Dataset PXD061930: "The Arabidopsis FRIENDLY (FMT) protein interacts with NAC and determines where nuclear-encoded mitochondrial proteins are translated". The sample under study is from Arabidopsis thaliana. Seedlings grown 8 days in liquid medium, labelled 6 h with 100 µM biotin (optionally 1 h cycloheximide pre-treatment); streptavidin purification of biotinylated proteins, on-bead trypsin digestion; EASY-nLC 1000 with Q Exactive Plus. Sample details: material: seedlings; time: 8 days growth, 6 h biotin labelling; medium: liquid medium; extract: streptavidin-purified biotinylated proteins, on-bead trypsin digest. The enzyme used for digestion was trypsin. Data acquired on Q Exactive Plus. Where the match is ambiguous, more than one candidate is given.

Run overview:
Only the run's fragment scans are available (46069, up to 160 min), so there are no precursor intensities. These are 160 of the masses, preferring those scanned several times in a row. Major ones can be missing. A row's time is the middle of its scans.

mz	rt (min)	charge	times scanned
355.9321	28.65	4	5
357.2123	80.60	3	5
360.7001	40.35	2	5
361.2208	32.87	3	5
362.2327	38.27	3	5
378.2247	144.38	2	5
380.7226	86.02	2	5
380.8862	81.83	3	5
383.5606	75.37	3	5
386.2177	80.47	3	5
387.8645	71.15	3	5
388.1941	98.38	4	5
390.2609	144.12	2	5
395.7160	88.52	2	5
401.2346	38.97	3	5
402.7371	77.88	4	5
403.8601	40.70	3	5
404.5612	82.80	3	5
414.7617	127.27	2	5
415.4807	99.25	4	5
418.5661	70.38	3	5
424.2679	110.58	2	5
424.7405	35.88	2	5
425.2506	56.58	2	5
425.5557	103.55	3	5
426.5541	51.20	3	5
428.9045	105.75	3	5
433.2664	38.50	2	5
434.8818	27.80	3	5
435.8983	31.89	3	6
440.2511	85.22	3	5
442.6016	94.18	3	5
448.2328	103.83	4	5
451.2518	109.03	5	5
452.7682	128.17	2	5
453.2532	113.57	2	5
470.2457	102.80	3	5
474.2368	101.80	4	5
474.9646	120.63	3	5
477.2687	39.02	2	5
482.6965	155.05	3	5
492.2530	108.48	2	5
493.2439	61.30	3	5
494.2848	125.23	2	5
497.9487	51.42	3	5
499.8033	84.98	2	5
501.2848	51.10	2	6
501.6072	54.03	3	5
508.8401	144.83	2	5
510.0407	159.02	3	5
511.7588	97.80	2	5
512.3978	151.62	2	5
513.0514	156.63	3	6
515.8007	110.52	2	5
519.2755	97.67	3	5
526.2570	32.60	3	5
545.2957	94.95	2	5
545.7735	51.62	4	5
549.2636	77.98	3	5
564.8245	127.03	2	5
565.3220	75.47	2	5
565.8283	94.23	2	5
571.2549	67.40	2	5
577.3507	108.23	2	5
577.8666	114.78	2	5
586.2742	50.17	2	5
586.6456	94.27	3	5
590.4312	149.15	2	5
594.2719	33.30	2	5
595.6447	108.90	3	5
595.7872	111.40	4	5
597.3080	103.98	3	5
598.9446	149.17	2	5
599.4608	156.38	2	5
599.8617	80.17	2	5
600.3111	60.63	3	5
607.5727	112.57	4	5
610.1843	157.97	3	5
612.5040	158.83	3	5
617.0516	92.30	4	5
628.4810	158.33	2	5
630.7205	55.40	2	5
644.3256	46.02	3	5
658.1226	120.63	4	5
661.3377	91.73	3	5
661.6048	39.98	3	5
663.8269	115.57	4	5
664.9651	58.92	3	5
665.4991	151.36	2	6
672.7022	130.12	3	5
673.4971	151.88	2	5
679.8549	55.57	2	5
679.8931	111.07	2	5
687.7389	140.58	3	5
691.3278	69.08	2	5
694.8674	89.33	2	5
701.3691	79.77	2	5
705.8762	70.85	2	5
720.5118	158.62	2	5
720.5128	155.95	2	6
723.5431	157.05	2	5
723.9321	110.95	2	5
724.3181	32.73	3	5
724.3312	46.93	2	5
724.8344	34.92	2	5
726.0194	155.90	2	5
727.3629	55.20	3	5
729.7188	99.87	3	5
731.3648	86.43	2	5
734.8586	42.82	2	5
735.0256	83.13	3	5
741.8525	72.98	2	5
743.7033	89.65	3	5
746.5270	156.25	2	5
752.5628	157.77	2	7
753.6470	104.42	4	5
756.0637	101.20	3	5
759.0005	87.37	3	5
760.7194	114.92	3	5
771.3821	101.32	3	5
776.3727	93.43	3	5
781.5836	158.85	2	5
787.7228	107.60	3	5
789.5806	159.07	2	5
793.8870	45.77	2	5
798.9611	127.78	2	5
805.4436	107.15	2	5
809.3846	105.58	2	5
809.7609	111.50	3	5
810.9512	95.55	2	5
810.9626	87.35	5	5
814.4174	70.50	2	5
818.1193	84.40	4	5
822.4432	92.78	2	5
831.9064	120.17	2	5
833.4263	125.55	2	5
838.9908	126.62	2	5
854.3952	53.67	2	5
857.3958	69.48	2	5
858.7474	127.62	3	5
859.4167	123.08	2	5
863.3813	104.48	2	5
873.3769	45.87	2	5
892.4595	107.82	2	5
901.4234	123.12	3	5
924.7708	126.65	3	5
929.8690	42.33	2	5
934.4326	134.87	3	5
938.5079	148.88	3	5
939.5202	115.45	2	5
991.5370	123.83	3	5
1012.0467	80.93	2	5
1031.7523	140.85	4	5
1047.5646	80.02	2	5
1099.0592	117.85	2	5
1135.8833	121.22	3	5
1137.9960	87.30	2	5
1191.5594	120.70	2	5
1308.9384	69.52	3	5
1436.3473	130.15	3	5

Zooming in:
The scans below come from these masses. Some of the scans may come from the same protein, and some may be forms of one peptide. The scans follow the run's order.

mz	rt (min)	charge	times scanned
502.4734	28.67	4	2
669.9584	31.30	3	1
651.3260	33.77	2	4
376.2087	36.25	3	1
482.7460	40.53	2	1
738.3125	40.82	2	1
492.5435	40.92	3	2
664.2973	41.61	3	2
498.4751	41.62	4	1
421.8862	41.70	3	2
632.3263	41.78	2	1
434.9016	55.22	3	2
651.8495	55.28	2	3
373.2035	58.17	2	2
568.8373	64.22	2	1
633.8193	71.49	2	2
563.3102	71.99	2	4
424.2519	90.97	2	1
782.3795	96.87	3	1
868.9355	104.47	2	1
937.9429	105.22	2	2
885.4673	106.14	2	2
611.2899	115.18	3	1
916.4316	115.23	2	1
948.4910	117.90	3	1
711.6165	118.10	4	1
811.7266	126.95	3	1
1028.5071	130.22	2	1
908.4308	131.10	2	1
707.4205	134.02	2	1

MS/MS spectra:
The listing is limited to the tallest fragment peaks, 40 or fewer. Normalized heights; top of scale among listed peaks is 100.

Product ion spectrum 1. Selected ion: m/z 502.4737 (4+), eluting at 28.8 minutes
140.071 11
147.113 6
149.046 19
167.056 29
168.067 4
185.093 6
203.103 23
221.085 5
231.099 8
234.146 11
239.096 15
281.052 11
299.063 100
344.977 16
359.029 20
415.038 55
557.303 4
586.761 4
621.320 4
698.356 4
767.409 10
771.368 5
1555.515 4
Putative peptide: TEGNDDDM[+15.9949]KNLHNSSVSK 90%
Protein: DUF7798 domain-containing protein (At2g15860, A0A178VMJ6)
Fragment ions: 147.113 (y(1)), 234.146 (y(2)), 621.320 (y(6)), 557.303 (y(10)++), 231.099 (b(2)), 203.103 (a(2))

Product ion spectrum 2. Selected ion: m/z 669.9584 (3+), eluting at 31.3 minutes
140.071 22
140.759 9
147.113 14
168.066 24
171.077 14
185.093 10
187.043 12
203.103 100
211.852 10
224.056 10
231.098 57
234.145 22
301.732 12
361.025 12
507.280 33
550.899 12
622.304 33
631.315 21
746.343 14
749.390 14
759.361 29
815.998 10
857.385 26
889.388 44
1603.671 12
Against scan 1, this peptide measures about 0.99 Da heavier. Shared peaks include that scan's b(2), y(1) and y(2). Moved by the same mass: scan 1's y(6) to 622.304.
Putative peptide: TEGNDDDM[+15.9949]KNLHN[+0.9840]SSVSK 90%
Protein: DUF7798 domain-containing protein (At2g15860, A0A178VMJ6)
Fragment ions: 147.113 (y(1)), 234.145 (y(2)), 507.280 (y(5)), 622.304 (y(6)), 759.361 (y(7)), 631.315 (y(11)++), 746.343 (y(13)++), 889.388 (y(16)++), 231.098 (b(2)), 857.385 (y(16)-CH4SO++), 203.103 (a(2))

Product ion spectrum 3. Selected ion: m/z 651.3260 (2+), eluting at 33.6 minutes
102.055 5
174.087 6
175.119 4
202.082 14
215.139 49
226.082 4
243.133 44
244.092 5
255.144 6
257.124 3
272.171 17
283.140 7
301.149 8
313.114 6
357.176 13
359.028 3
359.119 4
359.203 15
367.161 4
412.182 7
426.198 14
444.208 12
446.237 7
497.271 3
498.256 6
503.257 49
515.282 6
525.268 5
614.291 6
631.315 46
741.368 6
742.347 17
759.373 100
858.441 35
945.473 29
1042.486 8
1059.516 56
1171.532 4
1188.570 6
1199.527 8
Putative peptide: LENSVQQGSSPR 99%
Protein: DUF7798 domain-containing protein (At2g15860, A0A178VMJ6)
Fragment ions: 175.119 (y(1)), 272.171 (y(2)), 359.203 (y(3)), 446.237 (y(4)), 503.257 (y(5)), 631.315 (y(6)), 759.373 (y(7)), 858.441 (y(8)), 945.473 (y(9)), 1059.516 (y(10)), 243.133 (b(2)), 357.176 (b(3)), 444.208 (b(4)), 255.144 (y(2)-NH3), 614.291 (y(6)-NH3), 741.368 (y(7)-H2O), 742.347 (y(7)-NH3), 1042.486 (y(10)-NH3), 1171.532 (y(11)-NH3), 426.198 (b(4)-H2O), 525.268 (b(5)-H2O), 215.139 (a(2)), 174.087 (internal-NS-CO), 202.082 (internal-NS), 226.082 (internal-EN-H2O), 244.092 (internal-EN), 257.124 (internal-QQ), 283.140 (internal-NSV-H2O), 301.149 (internal-NSV), 102.055 (Imm-E)

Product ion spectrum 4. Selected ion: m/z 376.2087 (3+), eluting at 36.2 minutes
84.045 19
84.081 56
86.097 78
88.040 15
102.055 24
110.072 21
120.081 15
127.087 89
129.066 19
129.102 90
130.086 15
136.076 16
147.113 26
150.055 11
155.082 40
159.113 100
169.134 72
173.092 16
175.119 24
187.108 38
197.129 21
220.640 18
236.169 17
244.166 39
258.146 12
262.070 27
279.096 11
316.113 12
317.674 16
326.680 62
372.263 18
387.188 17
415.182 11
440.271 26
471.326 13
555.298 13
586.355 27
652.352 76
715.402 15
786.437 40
Putative peptide: GPSVAEDVKPK 99%
Protein: RNA-directed DNA methylation 4 (RDM4, Q8GYP3)
Fragment ions: 147.113 (y(1)), 244.166 (y(2)), 372.263 (y(3)), 471.326 (y(4)), 236.169 (y(4)++), 586.355 (y(5)), 715.402 (y(6)), 786.437 (y(7)), 155.082 (b(2)), 129.102 (y(1)-H2O), 130.086 (y(1)-NH3), 127.087 (a(2)), 258.146 (internal-SVA), 316.113 (internal-AED), 387.188 (internal-SVAE), 415.182 (internal-VAED), 84.045 (Imm-E-H2O), 84.081 (Imm-K-NH3), 88.040 (Imm-D), 102.055 (Imm-E)

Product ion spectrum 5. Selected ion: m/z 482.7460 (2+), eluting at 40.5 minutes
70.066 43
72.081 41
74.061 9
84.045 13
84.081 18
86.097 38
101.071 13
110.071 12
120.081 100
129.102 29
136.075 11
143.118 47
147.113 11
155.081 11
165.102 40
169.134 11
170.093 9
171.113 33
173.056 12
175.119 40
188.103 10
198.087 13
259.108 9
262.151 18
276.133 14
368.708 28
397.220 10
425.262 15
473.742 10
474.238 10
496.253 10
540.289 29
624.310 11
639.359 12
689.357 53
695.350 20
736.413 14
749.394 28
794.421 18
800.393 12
Putative peptide: FQGTADAVR 25%
Protein: Glucose-1-phosphate adenylyltransferase small subunit, chloroplastic (APS1, P55228) (or a close relative), if the peptide is right
Fragment ions: 175.119 (y(1)), 689.357 (y(7)), 276.133 (b(2)), 800.393 (y(8)-NH3), 259.108 (b(2)-NH3), 473.742 (precursor-H2O++), 474.238 (precursor-NH3++), 72.081 (Imm-V), 74.061 (Imm-T), 84.045 (Imm-Q-NH3), 101.071 (Imm-Q), 120.081 (Imm-F)

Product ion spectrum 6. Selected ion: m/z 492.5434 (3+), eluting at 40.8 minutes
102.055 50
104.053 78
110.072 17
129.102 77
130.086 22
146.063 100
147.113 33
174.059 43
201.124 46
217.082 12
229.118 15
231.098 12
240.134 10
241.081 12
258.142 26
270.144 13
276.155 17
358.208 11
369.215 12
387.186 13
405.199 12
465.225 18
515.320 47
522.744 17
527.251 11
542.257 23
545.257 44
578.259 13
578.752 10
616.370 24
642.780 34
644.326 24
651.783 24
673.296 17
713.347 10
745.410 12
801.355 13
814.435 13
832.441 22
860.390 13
Putative peptide: [+42.0106]-MEEDKQMHEEK 99%
Protein: DUF7798 domain-containing protein (At2g15860, A0A178VMJ6)
Fragment ions: 147.113 (y(1)), 276.155 (y(2)), 405.199 (y(3)), 542.257 (y(4)), 673.296 (y(5)), 801.355 (y(6)), 465.225 (y(7)++), 522.744 (y(8)++), 651.783 (y(10)++), 174.059 (b(1)), 129.102 (y(1)-H2O), 130.086 (y(1)-NH3), 258.142 (y(2)-H2O), 387.186 (y(3)-H2O), 578.259 (y(9)-H2O++), 578.752 (y(9)-NH3++), 642.780 (y(10)-H2O++), 146.063 (a(1)), 102.055 (Imm-E), 104.053 (Imm-M), 110.072 (Imm-H)
Further peaks fit a co-eluting peptide: KADTEVSETPTAVK [z=3] - 515.320 (y(5)), 545.257 (b(5)), 616.370 (y(6)), 644.326 (b(6)), 745.410 (y(7)), 832.441 (y(8))

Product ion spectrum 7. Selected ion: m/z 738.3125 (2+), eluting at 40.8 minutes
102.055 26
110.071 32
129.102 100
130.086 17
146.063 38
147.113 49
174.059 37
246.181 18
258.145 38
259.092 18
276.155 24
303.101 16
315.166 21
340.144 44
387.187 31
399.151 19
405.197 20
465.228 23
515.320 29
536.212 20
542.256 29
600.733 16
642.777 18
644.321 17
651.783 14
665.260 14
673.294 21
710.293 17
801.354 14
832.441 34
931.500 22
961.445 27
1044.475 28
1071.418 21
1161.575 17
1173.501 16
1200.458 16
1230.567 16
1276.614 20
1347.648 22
Same neutral mass as scan 6, in a different charge state and at about the same time. Shared peaks include scan 6's y(1), y(2), y(3), y(4), y(5), y(6), y(7)++ and y(10)++.
Putative peptide: [+42.0106]-MEEDKQMHEEK 99%
Protein: DUF7798 domain-containing protein (At2g15860, A0A178VMJ6)
Fragment ions: 147.113 (y(1)), 276.155 (y(2)), 405.197 (y(3)), 542.256 (y(4)), 673.294 (y(5)), 801.354 (y(6)), 465.228 (y(7)++), 1044.475 (y(8)), 651.783 (y(10)++), 174.059 (b(1)), 303.101 (b(2)), 1071.418 (b(8)), 536.212 (b(8)++), 1200.458 (b(9)), 600.733 (b(9)++), 665.260 (b(10)++), 129.102 (y(1)-H2O), 130.086 (y(1)-NH3), 258.145 (y(2)-H2O), 387.187 (y(3)-H2O), 642.777 (y(10)-H2O++), 146.063 (a(1)), 259.092 (internal-EE), 102.055 (Imm-E), 110.071 (Imm-H)
Further peaks fit a co-eluting peptide: KADTEVSETPTAVK [z=2] - 246.181 (y(2)), 315.166 (b(3)), 515.320 (y(5)), 644.321 (b(6)), 832.441 (y(8)), 931.500 (y(9)), 961.445 (b(9))

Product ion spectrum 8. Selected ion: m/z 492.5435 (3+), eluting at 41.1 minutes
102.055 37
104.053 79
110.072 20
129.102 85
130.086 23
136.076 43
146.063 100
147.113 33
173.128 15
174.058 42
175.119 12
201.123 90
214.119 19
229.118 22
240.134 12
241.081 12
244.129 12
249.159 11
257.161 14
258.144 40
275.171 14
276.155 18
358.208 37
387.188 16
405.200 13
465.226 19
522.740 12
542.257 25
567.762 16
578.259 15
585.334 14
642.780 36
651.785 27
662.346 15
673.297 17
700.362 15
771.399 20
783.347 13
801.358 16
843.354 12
The same precursor as scan 6 and at about the same time. Shared peaks include scan 6's y(2), y(3), y(4), y(5), y(6), y(7)++, y(8)++ and y(10)++.
Putative peptide: [+42.0106]-MEEDKQMHEEK 99%
Protein: DUF7798 domain-containing protein (At2g15860, A0A178VMJ6)
Fragment ions: 147.113 (y(1)), 276.155 (y(2)), 405.200 (y(3)), 542.257 (y(4)), 673.297 (y(5)), 801.358 (y(6)), 465.226 (y(7)++), 522.740 (y(8)++), 651.785 (y(10)++), 174.058 (b(1)), 129.102 (y(1)-H2O), 130.086 (y(1)-NH3), 258.144 (y(2)-H2O), 387.188 (y(3)-H2O), 783.347 (y(6)-H2O), 578.259 (y(9)-H2O++), 642.780 (y(10)-H2O++), 146.063 (a(1)), 244.129 (internal-DK), 257.161 (internal-KQ), 102.055 (Imm-E), 104.053 (Imm-M), 110.072 (Imm-H)

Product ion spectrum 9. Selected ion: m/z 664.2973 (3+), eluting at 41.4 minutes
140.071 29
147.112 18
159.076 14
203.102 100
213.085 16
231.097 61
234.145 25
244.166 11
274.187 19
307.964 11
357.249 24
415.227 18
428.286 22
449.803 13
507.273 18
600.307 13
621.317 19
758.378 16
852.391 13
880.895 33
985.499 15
Compared with scan 1, this peptide measures about 16.00 Da lighter. Recurring here: scan 1's b(2), y(1), y(2) and y(6).
Putative peptide: TEGNDDDMKNLHNSSVSK 90%
Protein: DUF7798 domain-containing protein (At2g15860, A0A178VMJ6)
Fragment ions: 147.112 (y(1)), 234.145 (y(2)), 507.273 (y(5)), 621.317 (y(6)), 758.378 (y(7)), 985.499 (y(9)), 852.391 (y(15)++), 880.895 (y(16)++), 231.097 (b(2)), 213.085 (b(2)-H2O), 203.102 (a(2))

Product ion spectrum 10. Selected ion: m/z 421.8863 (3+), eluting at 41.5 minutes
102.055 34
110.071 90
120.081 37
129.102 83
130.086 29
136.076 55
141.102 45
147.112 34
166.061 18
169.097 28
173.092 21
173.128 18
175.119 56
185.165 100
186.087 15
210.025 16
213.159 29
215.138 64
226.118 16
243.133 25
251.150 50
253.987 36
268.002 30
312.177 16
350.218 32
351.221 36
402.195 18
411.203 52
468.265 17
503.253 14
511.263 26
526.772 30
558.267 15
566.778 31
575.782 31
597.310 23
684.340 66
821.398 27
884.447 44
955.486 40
Putative peptide: LESLHSEGVHR 99%
Protein: DUF7798 domain-containing protein (At2g15860, A0A178VMJ6)
Fragment ions: 175.119 (y(1)), 312.177 (y(2)), 468.265 (y(4)), 597.310 (y(5)), 684.340 (y(6)), 821.398 (y(7)), 411.203 (y(7)++), 511.263 (y(9)++), 575.782 (y(10)++), 243.133 (b(2)), 402.195 (y(7)-H2O++), 566.778 (y(10)-H2O++), 215.138 (a(2)), 102.055 (Imm-E), 110.071 (Imm-H)

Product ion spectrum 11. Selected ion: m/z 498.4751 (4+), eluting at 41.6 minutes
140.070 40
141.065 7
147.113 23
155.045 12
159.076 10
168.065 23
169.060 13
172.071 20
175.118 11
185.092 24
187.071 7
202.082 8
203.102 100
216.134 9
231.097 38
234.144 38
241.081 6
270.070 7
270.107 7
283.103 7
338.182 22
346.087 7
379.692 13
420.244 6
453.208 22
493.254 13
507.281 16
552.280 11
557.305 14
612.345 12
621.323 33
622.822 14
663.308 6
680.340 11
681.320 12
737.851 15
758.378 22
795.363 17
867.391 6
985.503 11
Same neutral mass as scan 9, at another charge and at about the same time. Recurring here: that scan's b(2), y(1), y(2), y(5), y(6), y(7) and y(9).
Putative peptide: TEGNDDDMKNLHNSSVSK 99%
Protein: DUF7798 domain-containing protein (At2g15860, A0A178VMJ6)
Fragment ions: 147.113 (y(1)), 234.144 (y(2)), 420.244 (y(4)), 507.281 (y(5)), 621.323 (y(6)), 758.378 (y(7)), 379.692 (y(7)++), 985.503 (y(9)), 493.254 (y(9)++), 557.305 (y(10)++), 622.822 (y(11)++), 680.340 (y(12)++), 737.851 (y(13)++), 795.363 (y(14)++), 231.097 (b(2)), 216.134 (y(2)-H2O), 270.107 (b(3)-H2O), 203.102 (a(2)), 159.076 (internal-EG-CO), 169.060 (internal-EG-H2O), 172.071 (internal-GN), 187.071 (internal-EG), 202.082 (internal-NS), 346.087 (internal-DDD)

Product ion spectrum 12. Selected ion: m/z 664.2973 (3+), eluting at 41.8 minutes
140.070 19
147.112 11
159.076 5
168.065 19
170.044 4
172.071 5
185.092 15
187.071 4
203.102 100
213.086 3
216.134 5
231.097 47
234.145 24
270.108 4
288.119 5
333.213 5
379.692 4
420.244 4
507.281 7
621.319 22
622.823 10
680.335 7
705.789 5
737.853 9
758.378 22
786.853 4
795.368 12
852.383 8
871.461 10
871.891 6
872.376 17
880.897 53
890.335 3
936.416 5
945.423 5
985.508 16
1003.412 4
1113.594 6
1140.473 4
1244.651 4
Same precursor as scan 9 and at about the same time. The peaks in common include scan 9's y(1), y(2), y(5), y(6), y(7), y(9), y(15)++ and y(16)++.
Putative peptide: TEGNDDDMKNLHNSSVSK 99%
Protein: DUF7798 domain-containing protein (At2g15860, A0A178VMJ6)
Fragment ions: 147.112 (y(1)), 234.145 (y(2)), 333.213 (y(3)), 420.244 (y(4)), 507.281 (y(5)), 621.319 (y(6)), 758.378 (y(7)), 379.692 (y(7)++), 871.461 (y(8)), 985.508 (y(9)), 1113.594 (y(10)), 1244.651 (y(11)), 622.823 (y(11)++), 680.335 (y(12)++), 737.853 (y(13)++), 795.368 (y(14)++), 852.383 (y(15)++), 880.897 (y(16)++), 945.423 (y(17)++), 231.097 (b(2)), 288.119 (b(3)), 216.134 (y(2)-H2O), 786.853 (y(14)-NH3++), 871.891 (y(16)-H2O++), 872.376 (y(16)-NH3++), 936.416 (y(17)-H2O++), 213.086 (b(2)-H2O), 270.108 (b(3)-H2O), 203.102 (a(2)), 159.076 (internal-EG-CO), 172.071 (internal-GN), 187.071 (internal-EG)

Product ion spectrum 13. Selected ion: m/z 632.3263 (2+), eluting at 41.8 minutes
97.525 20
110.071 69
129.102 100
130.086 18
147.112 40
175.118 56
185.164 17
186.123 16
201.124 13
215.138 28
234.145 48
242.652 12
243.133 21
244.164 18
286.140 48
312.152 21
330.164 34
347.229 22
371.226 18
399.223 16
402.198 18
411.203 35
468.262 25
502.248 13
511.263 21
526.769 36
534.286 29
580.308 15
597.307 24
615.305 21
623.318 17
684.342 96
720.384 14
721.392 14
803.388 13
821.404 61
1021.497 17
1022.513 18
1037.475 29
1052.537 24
Same neutral mass as scan 10, at another charge and at about the same time. Recurring here: scan 10's b(2), y(1), y(4), y(5), y(6), y(7), y(7)++ and y(9)++.
Putative peptide: LESLHSEGVHR 99%
Protein: DUF7798 domain-containing protein (At2g15860, A0A178VMJ6)
Fragment ions: 175.118 (y(1)), 468.262 (y(4)), 597.307 (y(5)), 684.342 (y(6)), 821.404 (y(7)), 411.203 (y(7)++), 511.263 (y(9)++), 243.133 (b(2)), 330.164 (b(3)), 580.308 (b(5)), 803.388 (y(7)-H2O), 402.198 (y(7)-H2O++), 312.152 (b(3)-H2O), 215.138 (a(2)), 623.318 (precursor-H2O++), 201.124 (internal-SL), 286.140 (internal-EGV), 110.071 (Imm-H)

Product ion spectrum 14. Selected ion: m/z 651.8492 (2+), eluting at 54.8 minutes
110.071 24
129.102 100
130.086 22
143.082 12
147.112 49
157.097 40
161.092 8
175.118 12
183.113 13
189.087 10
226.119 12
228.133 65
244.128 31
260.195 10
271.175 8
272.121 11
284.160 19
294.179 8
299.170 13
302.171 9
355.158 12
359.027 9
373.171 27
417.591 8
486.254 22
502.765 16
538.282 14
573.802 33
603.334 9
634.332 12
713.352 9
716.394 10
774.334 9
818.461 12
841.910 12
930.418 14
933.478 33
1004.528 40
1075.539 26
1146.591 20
Putative peptide: GVAAADSKDDLLK 99%
Protein: DUF7798 domain-containing protein (At2g15860, A0A178VMJ6)
Fragment ions: 147.112 (y(1)), 260.195 (y(2)), 603.334 (y(5)), 818.461 (y(7)), 933.478 (y(8)), 1004.528 (y(9)), 502.765 (y(9)++), 538.282 (y(10)++), 1146.591 (y(11)), 573.802 (y(11)++), 157.097 (b(2)), 228.133 (b(3)), 299.170 (b(4)), 930.418 (b(10)), 130.086 (y(1)-NH3), 129.102 (a(2)), 271.175 (a(4)), 143.082 (internal-AA), 244.128 (internal-KD)

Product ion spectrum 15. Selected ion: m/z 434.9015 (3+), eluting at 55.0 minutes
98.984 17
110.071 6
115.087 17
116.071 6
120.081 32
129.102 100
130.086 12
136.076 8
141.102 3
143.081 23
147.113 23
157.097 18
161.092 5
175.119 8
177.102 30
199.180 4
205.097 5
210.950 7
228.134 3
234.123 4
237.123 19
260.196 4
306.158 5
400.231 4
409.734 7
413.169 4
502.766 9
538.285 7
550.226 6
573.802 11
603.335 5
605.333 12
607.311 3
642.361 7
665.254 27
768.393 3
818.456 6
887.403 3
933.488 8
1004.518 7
The same neutral mass as scan 14, in a different charge state and at about the same time. Recurring here: that scan's y(2), y(5), y(7), y(8), y(9), y(9)++, y(10)++ and y(11)++.
Putative peptide: GVAAADSKDDLLK 99%
Protein: DUF7798 domain-containing protein (At2g15860, A0A178VMJ6)
Fragment ions: 147.113 (y(1)), 260.196 (y(2)), 603.335 (y(5)), 818.456 (y(7)), 409.734 (y(7)++), 933.488 (y(8)), 1004.518 (y(9)), 502.766 (y(9)++), 538.285 (y(10)++), 573.802 (y(11)++), 157.097 (b(2)), 228.134 (b(3)), 130.086 (y(1)-NH3), 129.102 (a(2)), 115.087 (internal-AA-CO), 143.081 (internal-AA)

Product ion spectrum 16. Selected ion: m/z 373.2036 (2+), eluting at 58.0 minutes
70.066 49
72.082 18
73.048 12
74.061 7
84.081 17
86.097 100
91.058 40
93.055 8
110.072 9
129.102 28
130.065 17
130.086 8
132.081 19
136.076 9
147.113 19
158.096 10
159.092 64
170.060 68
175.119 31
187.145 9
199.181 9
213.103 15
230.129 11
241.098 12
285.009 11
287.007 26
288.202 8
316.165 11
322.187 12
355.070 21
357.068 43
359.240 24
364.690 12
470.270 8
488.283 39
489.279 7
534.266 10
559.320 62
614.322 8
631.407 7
Putative peptide: WAVGQGK 95%
Protein: E3 ubiquitin-protein ligase ORTHRUS 1 (ORTH1, Q9FKA7) (or a close relative)
Fragment ions: 147.113 (y(1)), 488.283 (y(5)), 559.320 (y(6)), 129.102 (y(1)-H2O), 130.086 (y(1)-NH3), 230.129 (a(2)), 364.690 (precursor-NH3++), 72.082 (Imm-V), 84.081 (Imm-K-NH3), 159.092 (Imm-W)

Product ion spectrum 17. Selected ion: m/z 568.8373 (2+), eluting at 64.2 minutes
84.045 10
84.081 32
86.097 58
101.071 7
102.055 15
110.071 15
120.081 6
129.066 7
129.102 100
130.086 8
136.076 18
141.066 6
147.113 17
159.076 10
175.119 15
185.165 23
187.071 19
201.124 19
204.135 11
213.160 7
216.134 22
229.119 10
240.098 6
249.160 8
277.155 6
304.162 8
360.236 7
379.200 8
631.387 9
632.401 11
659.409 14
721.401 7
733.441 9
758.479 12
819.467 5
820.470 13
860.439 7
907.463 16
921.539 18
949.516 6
Putative peptide: SKYVGVSLVGK 99%
Protein: D-3-phosphoglycerate dehydrogenase 2, chloroplastic (PGDH2, O04130)
Fragment ions: 147.113 (y(1)), 204.135 (y(2)), 659.409 (y(7)), 758.479 (y(8)), 921.539 (y(9)), 216.134 (b(2)), 379.200 (b(3)), 129.102 (y(1)-H2O), 130.086 (y(1)-NH3), 84.081 (Imm-K-NH3), 86.097 (Imm-L/I), 136.076 (Imm-Y)

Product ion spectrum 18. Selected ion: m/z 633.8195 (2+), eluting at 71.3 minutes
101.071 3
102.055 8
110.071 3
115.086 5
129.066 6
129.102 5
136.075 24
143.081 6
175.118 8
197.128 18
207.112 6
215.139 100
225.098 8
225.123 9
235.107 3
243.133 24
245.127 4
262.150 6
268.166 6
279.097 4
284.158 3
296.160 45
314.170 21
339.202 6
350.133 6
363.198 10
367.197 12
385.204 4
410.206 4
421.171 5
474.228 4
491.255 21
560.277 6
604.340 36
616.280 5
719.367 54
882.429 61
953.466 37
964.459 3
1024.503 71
Putative peptide: EIAAYDIQTSR 99%
Protein: OVARIAN TUMOR DOMAIN-containing deubiquitinating enzyme 2 (OTU2, Q9LPT6)
Fragment ions: 175.118 (y(1)), 262.150 (y(2)), 363.198 (y(3)), 491.255 (y(4)), 604.340 (y(5)), 719.367 (y(6)), 882.429 (y(7)), 953.466 (y(8)), 1024.503 (y(9)), 243.133 (b(2)), 314.170 (b(3)), 385.204 (b(4)), 245.127 (y(2)-NH3), 474.228 (y(4)-NH3), 225.123 (b(2)-H2O), 296.160 (b(3)-H2O), 367.197 (b(4)-H2O), 102.055 (a(1)), 215.139 (a(2)), 115.086 (internal-AA-CO), 143.081 (internal-AA), 207.112 (internal-AY-CO), 235.107 (internal-AY), 279.097 (internal-YD), 350.133 (internal-AYD), 421.171 (internal-AAYD), 101.071 (Imm-Q), 136.075 (Imm-Y)

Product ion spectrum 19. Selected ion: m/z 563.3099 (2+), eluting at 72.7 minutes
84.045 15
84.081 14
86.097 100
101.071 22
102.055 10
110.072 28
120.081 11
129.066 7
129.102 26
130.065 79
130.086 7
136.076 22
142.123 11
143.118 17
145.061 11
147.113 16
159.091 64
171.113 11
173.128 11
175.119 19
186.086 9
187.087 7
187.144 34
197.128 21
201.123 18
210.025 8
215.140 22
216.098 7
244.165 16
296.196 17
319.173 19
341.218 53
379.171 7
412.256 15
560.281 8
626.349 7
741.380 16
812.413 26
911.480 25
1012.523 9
Putative peptide: LTVADVDAPPK 99%
Protein: DUF7798 domain-containing protein (At2g15860, A0A178VMJ6)
Fragment ions: 147.113 (y(1)), 244.165 (y(2)), 341.218 (y(3)), 412.256 (y(4)), 626.349 (y(6)), 741.380 (y(7)), 812.413 (y(8)), 911.480 (y(9)), 1012.523 (y(10)), 215.140 (b(2)), 129.102 (y(1)-H2O), 130.086 (y(1)-NH3), 197.128 (b(2)-H2O), 296.196 (b(3)-H2O), 187.144 (a(2)), 143.118 (internal-VA-CO), 171.113 (internal-VA), 173.128 (internal-TV-CO), 201.123 (internal-TV), 84.081 (Imm-K-NH3), 86.097 (Imm-L/I)

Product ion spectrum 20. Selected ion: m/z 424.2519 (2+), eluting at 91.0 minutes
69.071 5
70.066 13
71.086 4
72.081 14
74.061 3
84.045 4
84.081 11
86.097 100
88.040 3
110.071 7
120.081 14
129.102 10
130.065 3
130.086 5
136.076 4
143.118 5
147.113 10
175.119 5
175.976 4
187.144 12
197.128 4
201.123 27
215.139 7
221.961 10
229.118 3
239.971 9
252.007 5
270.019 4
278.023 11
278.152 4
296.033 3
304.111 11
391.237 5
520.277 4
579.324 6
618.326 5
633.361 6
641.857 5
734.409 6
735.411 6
Putative peptide: LTLELMK 98%
Protein: Lon protease homolog 1, mitochondrial (LON1, P93655)
Fragment ions: 147.113 (y(1)), 278.152 (y(2)), 391.237 (y(3)), 520.277 (y(4)), 633.361 (y(5)), 734.409 (y(6)), 215.139 (b(2)), 129.102 (y(1)-H2O), 130.086 (y(1)-NH3), 197.128 (b(2)-H2O), 187.144 (a(2)), 74.061 (Imm-T), 84.045 (Imm-E-H2O), 84.081 (Imm-K-NH3), 86.097 (Imm-L/I)

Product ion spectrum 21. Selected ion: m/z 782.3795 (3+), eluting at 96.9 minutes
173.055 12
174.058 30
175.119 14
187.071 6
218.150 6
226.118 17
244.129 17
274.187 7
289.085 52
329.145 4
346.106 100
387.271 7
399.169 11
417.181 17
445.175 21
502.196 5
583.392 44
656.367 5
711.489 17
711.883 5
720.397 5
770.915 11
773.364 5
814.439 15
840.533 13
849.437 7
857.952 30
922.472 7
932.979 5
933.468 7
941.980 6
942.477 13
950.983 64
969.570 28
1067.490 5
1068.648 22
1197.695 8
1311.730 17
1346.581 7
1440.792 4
Putative peptide: [+42.0106]-MDGVGESSTQNEVEEKPVIVR 99%
Protein: RNA-directed DNA methylation 4 (RDM4, Q8GYP3)
Fragment ions: 175.119 (y(1)), 274.187 (y(2)), 387.271 (y(3)), 583.392 (y(5)), 711.489 (y(6)), 840.533 (y(7)), 969.570 (y(8)), 1068.648 (y(9)), 1197.695 (y(10)), 1311.730 (y(11)), 656.367 (y(11)++), 720.397 (y(12)++), 770.915 (y(13)++), 814.439 (y(14)++), 857.952 (y(15)++), 922.472 (y(16)++), 950.983 (y(17)++), 174.058 (b(1)), 289.085 (b(2)), 346.106 (b(3)), 445.175 (b(4)), 502.196 (b(5)), 711.883 (y(12)-NH3++), 849.437 (y(15)-NH3++), 941.980 (y(17)-H2O++), 942.477 (y(17)-NH3++), 417.181 (a(4)), 173.055 (internal-DG), 187.071 (internal-GE), 329.145 (internal-DGVG)

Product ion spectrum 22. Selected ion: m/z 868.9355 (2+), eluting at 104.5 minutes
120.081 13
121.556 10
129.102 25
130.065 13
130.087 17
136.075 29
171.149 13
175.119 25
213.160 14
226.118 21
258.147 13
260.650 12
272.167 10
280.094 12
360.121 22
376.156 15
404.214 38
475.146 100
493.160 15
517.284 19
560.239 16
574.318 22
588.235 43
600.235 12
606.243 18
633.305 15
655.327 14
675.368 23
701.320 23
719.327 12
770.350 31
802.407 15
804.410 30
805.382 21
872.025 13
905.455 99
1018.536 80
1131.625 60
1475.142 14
Putative peptide: ETM[+15.9949]DLLITETGIGAEK 99%
Protein: DUF7798 domain-containing protein (At2g15860, A0A178VMJ6)
Fragment ions: 404.214 (y(4)), 574.318 (y(6)), 675.368 (y(7)), 804.410 (y(8)), 905.455 (y(9)), 1018.536 (y(10)), 1131.625 (y(11)), 493.160 (b(4)), 606.243 (b(5)), 719.327 (b(6)), 129.102 (y(1)-H2O), 130.087 (y(1)-NH3), 258.147 (y(2)-H2O), 360.121 (b(3)-H2O), 475.146 (b(4)-H2O), 588.235 (b(5)-H2O), 655.327 (b(6)-CH4SO), 701.320 (b(6)-H2O), 376.156 (internal-M[+15.9949]DL)

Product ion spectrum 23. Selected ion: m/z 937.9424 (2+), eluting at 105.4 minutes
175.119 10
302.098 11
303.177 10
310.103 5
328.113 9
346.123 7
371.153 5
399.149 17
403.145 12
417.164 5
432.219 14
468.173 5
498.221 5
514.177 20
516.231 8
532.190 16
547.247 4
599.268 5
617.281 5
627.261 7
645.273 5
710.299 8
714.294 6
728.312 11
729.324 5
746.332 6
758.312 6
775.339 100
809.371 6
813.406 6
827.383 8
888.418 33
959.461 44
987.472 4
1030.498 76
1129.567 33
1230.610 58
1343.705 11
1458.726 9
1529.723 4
Putative peptide: ETDADITVAALPMDEQR 99%
Protein: Glucose-1-phosphate adenylyltransferase small subunit, chloroplastic (APS1, P55228)
Fragment ions: 175.119 (y(1)), 303.177 (y(2)), 432.219 (y(3)), 547.247 (y(4)), 775.339 (y(6)), 888.418 (y(7)), 959.461 (y(8)), 1030.498 (y(9)), 1129.567 (y(10)), 1230.610 (y(11)), 1343.705 (y(12)), 1458.726 (y(13)), 346.123 (b(3)), 417.164 (b(4)), 532.190 (b(5)), 645.273 (b(6)), 987.472 (b(10)), 758.312 (y(6)-NH3), 328.113 (b(3)-H2O), 399.149 (b(4)-H2O), 514.177 (b(5)-H2O), 627.261 (b(6)-H2O), 728.312 (b(7)-H2O), 827.383 (b(8)-H2O), 617.281 (a(6)), 302.098 (internal-DAD), 403.145 (internal-TDAD)

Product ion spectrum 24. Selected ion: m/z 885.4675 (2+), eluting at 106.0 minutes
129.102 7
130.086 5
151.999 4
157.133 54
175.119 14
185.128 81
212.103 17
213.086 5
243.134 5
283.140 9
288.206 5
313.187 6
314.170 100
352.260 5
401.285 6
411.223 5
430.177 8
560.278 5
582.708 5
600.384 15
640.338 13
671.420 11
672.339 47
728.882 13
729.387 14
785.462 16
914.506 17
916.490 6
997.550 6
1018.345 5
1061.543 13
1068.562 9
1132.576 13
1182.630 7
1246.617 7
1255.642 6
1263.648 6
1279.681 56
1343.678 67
Putative peptide: AIELPNAM[+15.9949]ENAGAALIR 99%
Protein: Chaperonin 60 subunit alpha 1, chloroplastic (CPN60A1, P21238)
Fragment ions: 175.119 (y(1)), 288.206 (y(2)), 401.285 (y(3)), 600.384 (y(6)), 671.420 (y(7)), 785.462 (y(8)), 914.506 (y(9)), 1061.543 (y(10)), 1132.576 (y(11)), 1246.617 (y(12)), 1343.678 (y(13)), 672.339 (y(13)++), 728.882 (y(14)++), 185.128 (b(2)), 314.170 (b(3)), 1279.681 (y(13)-CH4SO), 640.338 (y(13)-CH4SO++), 157.133 (a(2)), 212.103 (internal-PN), 243.134 (internal-IE), 283.140 (internal-PNA), 313.187 (internal-GAAL), 430.177 (internal-PNAM[+15.9949]), 729.387 (y(14)++ isotope)

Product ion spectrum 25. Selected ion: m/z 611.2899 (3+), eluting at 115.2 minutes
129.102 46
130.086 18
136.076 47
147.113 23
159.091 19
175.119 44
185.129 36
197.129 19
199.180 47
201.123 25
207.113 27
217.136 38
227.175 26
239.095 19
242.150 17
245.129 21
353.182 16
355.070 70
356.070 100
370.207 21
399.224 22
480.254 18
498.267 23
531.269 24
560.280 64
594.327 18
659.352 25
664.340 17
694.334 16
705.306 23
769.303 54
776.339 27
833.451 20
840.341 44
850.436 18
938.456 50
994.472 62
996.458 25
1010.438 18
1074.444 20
Putative peptide: QIQQLFSFADEM[+15.9949]SGSK 90%
Protein: DUF7798 domain-containing protein (At2g15860, A0A178VMJ6)
Fragment ions: 147.113 (y(1)), 769.303 (y(7)), 840.341 (y(8)), 1074.444 (y(10)), 242.150 (b(2)), 370.207 (b(3)), 498.267 (b(4)), 129.102 (y(1)-H2O), 130.086 (y(1)-NH3), 705.306 (y(7)-CH4SO), 776.339 (y(8)-CH4SO), 1010.438 (y(10)-CH4SO), 353.182 (b(3)-NH3), 480.254 (b(4)-H2O), 594.327 (b(5)-NH3)

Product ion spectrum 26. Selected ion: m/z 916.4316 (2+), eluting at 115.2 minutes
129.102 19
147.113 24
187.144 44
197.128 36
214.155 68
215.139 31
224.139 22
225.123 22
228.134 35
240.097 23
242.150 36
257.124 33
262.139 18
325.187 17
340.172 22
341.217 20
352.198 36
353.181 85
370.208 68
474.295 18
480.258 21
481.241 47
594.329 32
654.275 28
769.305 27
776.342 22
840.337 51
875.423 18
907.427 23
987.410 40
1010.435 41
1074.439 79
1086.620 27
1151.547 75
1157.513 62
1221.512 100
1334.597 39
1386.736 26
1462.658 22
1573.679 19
Same neutral mass as scan 25, in a different charge state and at about the same time. Recurring here: scan 25's b(2), b(3), y(1), y(7), y(8) and y(10).
Putative peptide: QIQQLFSFADEM[+15.9949]SGSK 99%
Protein: DUF7798 domain-containing protein (At2g15860, A0A178VMJ6)
Fragment ions: 147.113 (y(1)), 654.275 (y(6)), 769.305 (y(7)), 840.337 (y(8)), 987.410 (y(9)), 1074.439 (y(10)), 1221.512 (y(11)), 1334.597 (y(12)), 1462.658 (y(13)), 242.150 (b(2)), 370.208 (b(3)), 129.102 (y(1)-H2O), 776.342 (y(8)-CH4SO), 1010.435 (y(10)-CH4SO), 1157.513 (y(11)-CH4SO), 1573.679 (y(14)-NH3), 224.139 (b(2)-H2O), 225.123 (b(2)-NH3), 352.198 (b(3)-H2O), 353.181 (b(3)-NH3), 480.258 (b(4)-H2O), 481.241 (b(4)-NH3), 594.329 (b(5)-NH3), 214.155 (a(2)), 907.427 (precursor-H2O++), 257.124 (internal-QQ)

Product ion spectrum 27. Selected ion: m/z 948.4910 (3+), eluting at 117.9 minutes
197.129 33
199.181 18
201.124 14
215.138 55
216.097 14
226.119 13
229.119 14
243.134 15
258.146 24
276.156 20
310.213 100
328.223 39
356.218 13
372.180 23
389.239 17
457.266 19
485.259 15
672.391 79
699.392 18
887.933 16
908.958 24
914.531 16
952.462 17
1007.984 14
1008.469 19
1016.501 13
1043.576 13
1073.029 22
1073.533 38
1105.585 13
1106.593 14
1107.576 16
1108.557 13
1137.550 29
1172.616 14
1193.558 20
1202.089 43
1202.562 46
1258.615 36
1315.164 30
Putative peptide: ITLLEELQEKTEEDEENKPSVIEK 90%
Protein: Dehydrin COR47 (COR47, P31168)
Fragment ions: 276.156 (y(2)), 389.239 (y(3)), 672.391 (y(6)), 914.531 (y(8)), 1043.576 (y(9)), 1172.616 (y(10)), 887.933 (y(15)++), 952.462 (y(16)++), 1016.501 (y(17)++), 1073.029 (y(18)++), 1137.550 (y(19)++), 1202.089 (y(20)++), 1258.615 (y(21)++), 1315.164 (y(22)++), 215.138 (b(2)), 328.223 (b(3)), 699.392 (b(6)), 258.146 (y(2)-H2O), 1007.984 (y(17)-NH3++), 1193.558 (y(20)-NH3++), 197.129 (b(2)-H2O), 310.213 (b(3)-H2O), 243.134 (internal-LE), 356.218 (internal-LLE), 457.266 (internal-TLLE), 485.259 (internal-LLEE), 1073.533 (y(18)++ isotope)

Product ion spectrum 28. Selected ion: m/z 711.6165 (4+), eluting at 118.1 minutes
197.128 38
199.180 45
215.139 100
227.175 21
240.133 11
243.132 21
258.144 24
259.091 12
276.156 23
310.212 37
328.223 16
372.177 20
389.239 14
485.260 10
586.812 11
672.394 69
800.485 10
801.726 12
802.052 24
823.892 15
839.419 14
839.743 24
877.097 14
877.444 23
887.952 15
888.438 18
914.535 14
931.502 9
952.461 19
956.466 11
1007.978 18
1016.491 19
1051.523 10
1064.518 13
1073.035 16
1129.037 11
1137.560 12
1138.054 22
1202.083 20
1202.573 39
The same neutral mass as scan 27, at another charge and at about the same time. Shared peaks include that scan's y(6), y(8), y(15)++, y(16)++, y(17)++, y(18)++, y(19)++ and y(20)++.
Putative peptide: ITLLEELQEKTEEDEENKPSVIEK 99%
Protein: Dehydrin COR47 (COR47, P31168)
Fragment ions: 276.156 (y(2)), 389.239 (y(3)), 672.394 (y(6)), 800.485 (y(7)), 914.535 (y(8)), 586.812 (y(10)++), 823.892 (y(14)++), 887.952 (y(15)++), 952.461 (y(16)++), 1016.491 (y(17)++), 1073.035 (y(18)++), 1137.560 (y(19)++), 1202.083 (y(20)++), 801.726 (y(20)+++), 839.419 (y(21)+++), 877.097 (y(22)+++), 215.139 (b(2)), 328.223 (b(3)), 258.144 (y(2)-H2O), 1007.978 (y(17)-NH3++), 1064.518 (y(18)-NH3++), 1129.037 (y(19)-NH3++), 197.128 (b(2)-H2O), 310.212 (b(3)-H2O), 956.466 (b(16)-H2O++), 199.180 (internal-LL-CO), 227.175 (internal-LL), 259.091 (internal-EE), 372.177 (internal-LEE), 485.260 (internal-LLEE), 1138.054 (y(19)++ isotope)

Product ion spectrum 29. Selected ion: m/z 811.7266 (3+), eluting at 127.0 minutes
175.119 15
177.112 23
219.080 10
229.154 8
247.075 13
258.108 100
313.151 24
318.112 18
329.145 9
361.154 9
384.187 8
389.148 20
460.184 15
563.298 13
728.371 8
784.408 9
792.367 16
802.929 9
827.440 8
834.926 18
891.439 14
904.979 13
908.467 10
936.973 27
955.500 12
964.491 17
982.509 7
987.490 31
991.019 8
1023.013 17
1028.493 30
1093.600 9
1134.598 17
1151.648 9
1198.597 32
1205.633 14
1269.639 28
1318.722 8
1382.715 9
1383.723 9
Putative peptide: AADMATGFTNALAGLHVNDM[+15.9949]IQR 99%
Protein: DUF7798 domain-containing protein (At2g15860, A0A178VMJ6)
Fragment ions: 175.119 (y(1)), 563.298 (y(4)), 792.367 (y(6)), 891.439 (y(7)), 1028.493 (y(8)), 1198.597 (y(10)), 1269.639 (y(11)), 1382.715 (y(12)), 784.408 (y(14)++), 834.926 (y(15)++), 908.467 (y(16)++), 936.973 (y(17)++), 987.490 (y(18)++), 1023.013 (y(19)++), 258.108 (b(3)), 389.148 (b(4)), 460.184 (b(5)), 728.371 (y(6)-CH4SO), 827.440 (y(7)-CH4SO), 964.491 (y(8)-CH4SO), 1134.598 (y(10)-CH4SO), 1205.633 (y(11)-CH4SO), 1318.722 (y(12)-CH4SO), 802.929 (y(15)-CH4SO++), 904.979 (y(17)-CH4SO++), 955.500 (y(18)-CH4SO++), 991.019 (y(19)-CH4SO++), 361.154 (a(4)), 219.080 (internal-DM-CO), 247.075 (internal-DM), 318.112 (internal-ADM), 329.145 (internal-VND), 1383.723 (y(12) isotope)

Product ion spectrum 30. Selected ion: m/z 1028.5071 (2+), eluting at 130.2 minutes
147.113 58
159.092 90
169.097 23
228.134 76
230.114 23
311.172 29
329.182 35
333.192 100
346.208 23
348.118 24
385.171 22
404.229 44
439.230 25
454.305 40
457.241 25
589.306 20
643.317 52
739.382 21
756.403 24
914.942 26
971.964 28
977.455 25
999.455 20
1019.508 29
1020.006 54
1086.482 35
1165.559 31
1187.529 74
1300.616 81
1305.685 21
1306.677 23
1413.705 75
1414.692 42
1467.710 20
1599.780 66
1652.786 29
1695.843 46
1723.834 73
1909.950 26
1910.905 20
Putative peptide: unidentified

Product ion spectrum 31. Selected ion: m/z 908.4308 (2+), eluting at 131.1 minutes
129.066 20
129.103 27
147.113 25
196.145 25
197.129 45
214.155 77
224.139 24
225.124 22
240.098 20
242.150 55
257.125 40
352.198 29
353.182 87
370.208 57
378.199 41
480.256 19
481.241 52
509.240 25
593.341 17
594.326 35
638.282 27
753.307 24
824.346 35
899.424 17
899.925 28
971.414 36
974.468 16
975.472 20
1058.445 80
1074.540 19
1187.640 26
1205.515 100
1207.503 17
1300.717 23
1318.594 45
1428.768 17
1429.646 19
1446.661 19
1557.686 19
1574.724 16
Against scan 25, the neutral mass is about 16.00 Da lighter. Recurring here: that scan's b(2), b(3) and y(1). Moved by the same mass: scan 25's y(7) to 753.307, y(8) to 824.346, y(10) to 1058.445.
Putative peptide: QIQQLFSFADEMSGSK 99%
Protein: DUF7798 domain-containing protein (At2g15860, A0A178VMJ6)
Fragment ions: 147.113 (y(1)), 378.199 (y(4)), 509.240 (y(5)), 638.282 (y(6)), 753.307 (y(7)), 824.346 (y(8)), 971.414 (y(9)), 1058.445 (y(10)), 1205.515 (y(11)), 1318.594 (y(12)), 1446.661 (y(13)), 1574.724 (y(14)), 242.150 (b(2)), 370.208 (b(3)), 129.103 (y(1)-H2O), 1557.686 (y(14)-NH3), 224.139 (b(2)-H2O), 225.124 (b(2)-NH3), 352.198 (b(3)-H2O), 353.182 (b(3)-NH3), 480.256 (b(4)-H2O), 481.241 (b(4)-NH3), 593.341 (b(5)-H2O), 594.326 (b(5)-NH3), 214.155 (a(2)), 899.424 (precursor-H2O++), 899.925 (precursor-NH3++), 257.125 (internal-QQ)

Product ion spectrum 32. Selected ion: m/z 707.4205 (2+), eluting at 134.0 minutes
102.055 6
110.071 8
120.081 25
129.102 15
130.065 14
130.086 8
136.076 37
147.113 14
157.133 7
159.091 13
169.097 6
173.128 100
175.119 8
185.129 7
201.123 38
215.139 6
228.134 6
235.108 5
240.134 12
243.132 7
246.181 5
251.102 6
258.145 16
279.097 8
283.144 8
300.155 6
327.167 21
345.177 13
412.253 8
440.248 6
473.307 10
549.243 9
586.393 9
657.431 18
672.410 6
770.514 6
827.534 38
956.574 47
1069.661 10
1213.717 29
Putative peptide: SIGSIEGLALNLVK 99%
Protein: OVARIAN TUMOR DOMAIN-containing deubiquitinating enzyme 2 (OTU2, Q9LPT6)
Fragment ions: 147.113 (y(1)), 246.181 (y(2)), 473.307 (y(4)), 586.393 (y(5)), 657.431 (y(6)), 770.514 (y(7)), 827.534 (y(8)), 956.574 (y(9)), 1069.661 (y(10)), 1213.717 (y(12)), 201.123 (b(2)), 258.145 (b(3)), 345.177 (b(4)), 129.102 (y(1)-H2O), 130.086 (y(1)-NH3), 240.134 (b(3)-H2O), 327.167 (b(4)-H2O), 440.248 (b(5)-H2O), 173.128 (a(2)), 157.133 (internal-LA-CO), 185.129 (internal-LA), 215.139 (internal-IE-CO), 228.134 (internal-LN), 243.132 (internal-IE), 300.155 (internal-IEG), 412.253 (internal-LALN), 102.055 (Imm-E)

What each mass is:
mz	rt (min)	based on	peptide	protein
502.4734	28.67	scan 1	TEGNDDDM[+15.9949]KNLHNSSVSK	DUF7798 domain-containing protein (A0A178VMJ6)
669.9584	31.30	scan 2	TEGNDDDM[+15.9949]KNLHN[+0.9840]SSVSK	DUF7798 domain-containing protein (A0A178VMJ6)
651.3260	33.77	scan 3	LENSVQQGSSPR	DUF7798 domain-containing protein (A0A178VMJ6)
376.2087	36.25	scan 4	GPSVAEDVKPK	RDM4
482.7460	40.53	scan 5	FQGTADAVR (only a guess)	APS1 (or a close relative), if the peptide is right
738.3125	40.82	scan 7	[+42.0106]-MEEDKQMHEEK	DUF7798 domain-containing protein (A0A178VMJ6)
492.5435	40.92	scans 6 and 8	[+42.0106]-MEEDKQMHEEK	DUF7798 domain-containing protein (A0A178VMJ6)
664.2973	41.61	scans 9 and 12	TEGNDDDMKNLHNSSVSK	DUF7798 domain-containing protein (A0A178VMJ6)
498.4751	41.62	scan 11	TEGNDDDMKNLHNSSVSK	DUF7798 domain-containing protein (A0A178VMJ6)
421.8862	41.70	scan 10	LESLHSEGVHR	DUF7798 domain-containing protein (A0A178VMJ6)
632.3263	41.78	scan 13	LESLHSEGVHR	DUF7798 domain-containing protein (A0A178VMJ6)
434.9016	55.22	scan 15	GVAAADSKDDLLK	DUF7798 domain-containing protein (A0A178VMJ6)
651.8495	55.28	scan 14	GVAAADSKDDLLK	DUF7798 domain-containing protein (A0A178VMJ6)
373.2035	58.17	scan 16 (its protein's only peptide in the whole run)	WAVGQGK	ORTH1 (or a close relative) (rests on one peptide)
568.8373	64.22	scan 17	SKYVGVSLVGK	PGDH2
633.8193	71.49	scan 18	EIAAYDIQTSR	OTU2
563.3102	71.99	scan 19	LTVADVDAPPK	DUF7798 domain-containing protein (A0A178VMJ6)
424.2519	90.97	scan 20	LTLELMK	LON1
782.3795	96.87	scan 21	[+42.0106]-MDGVGESSTQNEVEEKPVIVR	RDM4
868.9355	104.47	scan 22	ETM[+15.9949]DLLITETGIGAEK	DUF7798 domain-containing protein (A0A178VMJ6)
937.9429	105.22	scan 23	ETDADITVAALPMDEQR	APS1
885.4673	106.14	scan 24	AIELPNAM[+15.9949]ENAGAALIR	CPN60A1
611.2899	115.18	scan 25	QIQQLFSFADEM[+15.9949]SGSK	DUF7798 domain-containing protein (A0A178VMJ6)
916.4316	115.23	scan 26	QIQQLFSFADEM[+15.9949]SGSK	DUF7798 domain-containing protein (A0A178VMJ6)
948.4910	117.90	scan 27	ITLLEELQEKTEEDEENKPSVIEK	COR47
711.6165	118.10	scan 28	ITLLEELQEKTEEDEENKPSVIEK	COR47
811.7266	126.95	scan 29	AADMATGFTNALAGLHVNDM[+15.9949]IQR	DUF7798 domain-containing protein (A0A178VMJ6)
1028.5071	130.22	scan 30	unassigned	-
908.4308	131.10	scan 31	QIQQLFSFADEMSGSK	DUF7798 domain-containing protein (A0A178VMJ6)
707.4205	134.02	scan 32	SIGSIEGLALNLVK	OTU2

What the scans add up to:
- Scans 1, 2, 3, 6, 7, 8, 9, 10, 11, 12, 13, 14, 15, 19, 22, 25, 26, 29 and 31: 9 peptides of DUF7798 domain-containing protein (At2g15860, A0A178VMJ6). These scans cover residues 1-11, 30-40, 169-180, 210-225, 288-303, 316-356, 361-371 and 455-467 of its 512 residues.
- Scans 4 and 21: 2 peptides of RNA-directed DNA methylation 4 (RDM4, Q8GYP3). These scans cover residues 1-21 and 62-72 of its 346 residues.
- Scans 18 and 32: 2 peptides of OVARIAN TUMOR DOMAIN-containing deubiquitinating enzyme 2 (OTU2, Q9LPT6). These scans cover residues 88-98 and 148-161 of its 208 residues.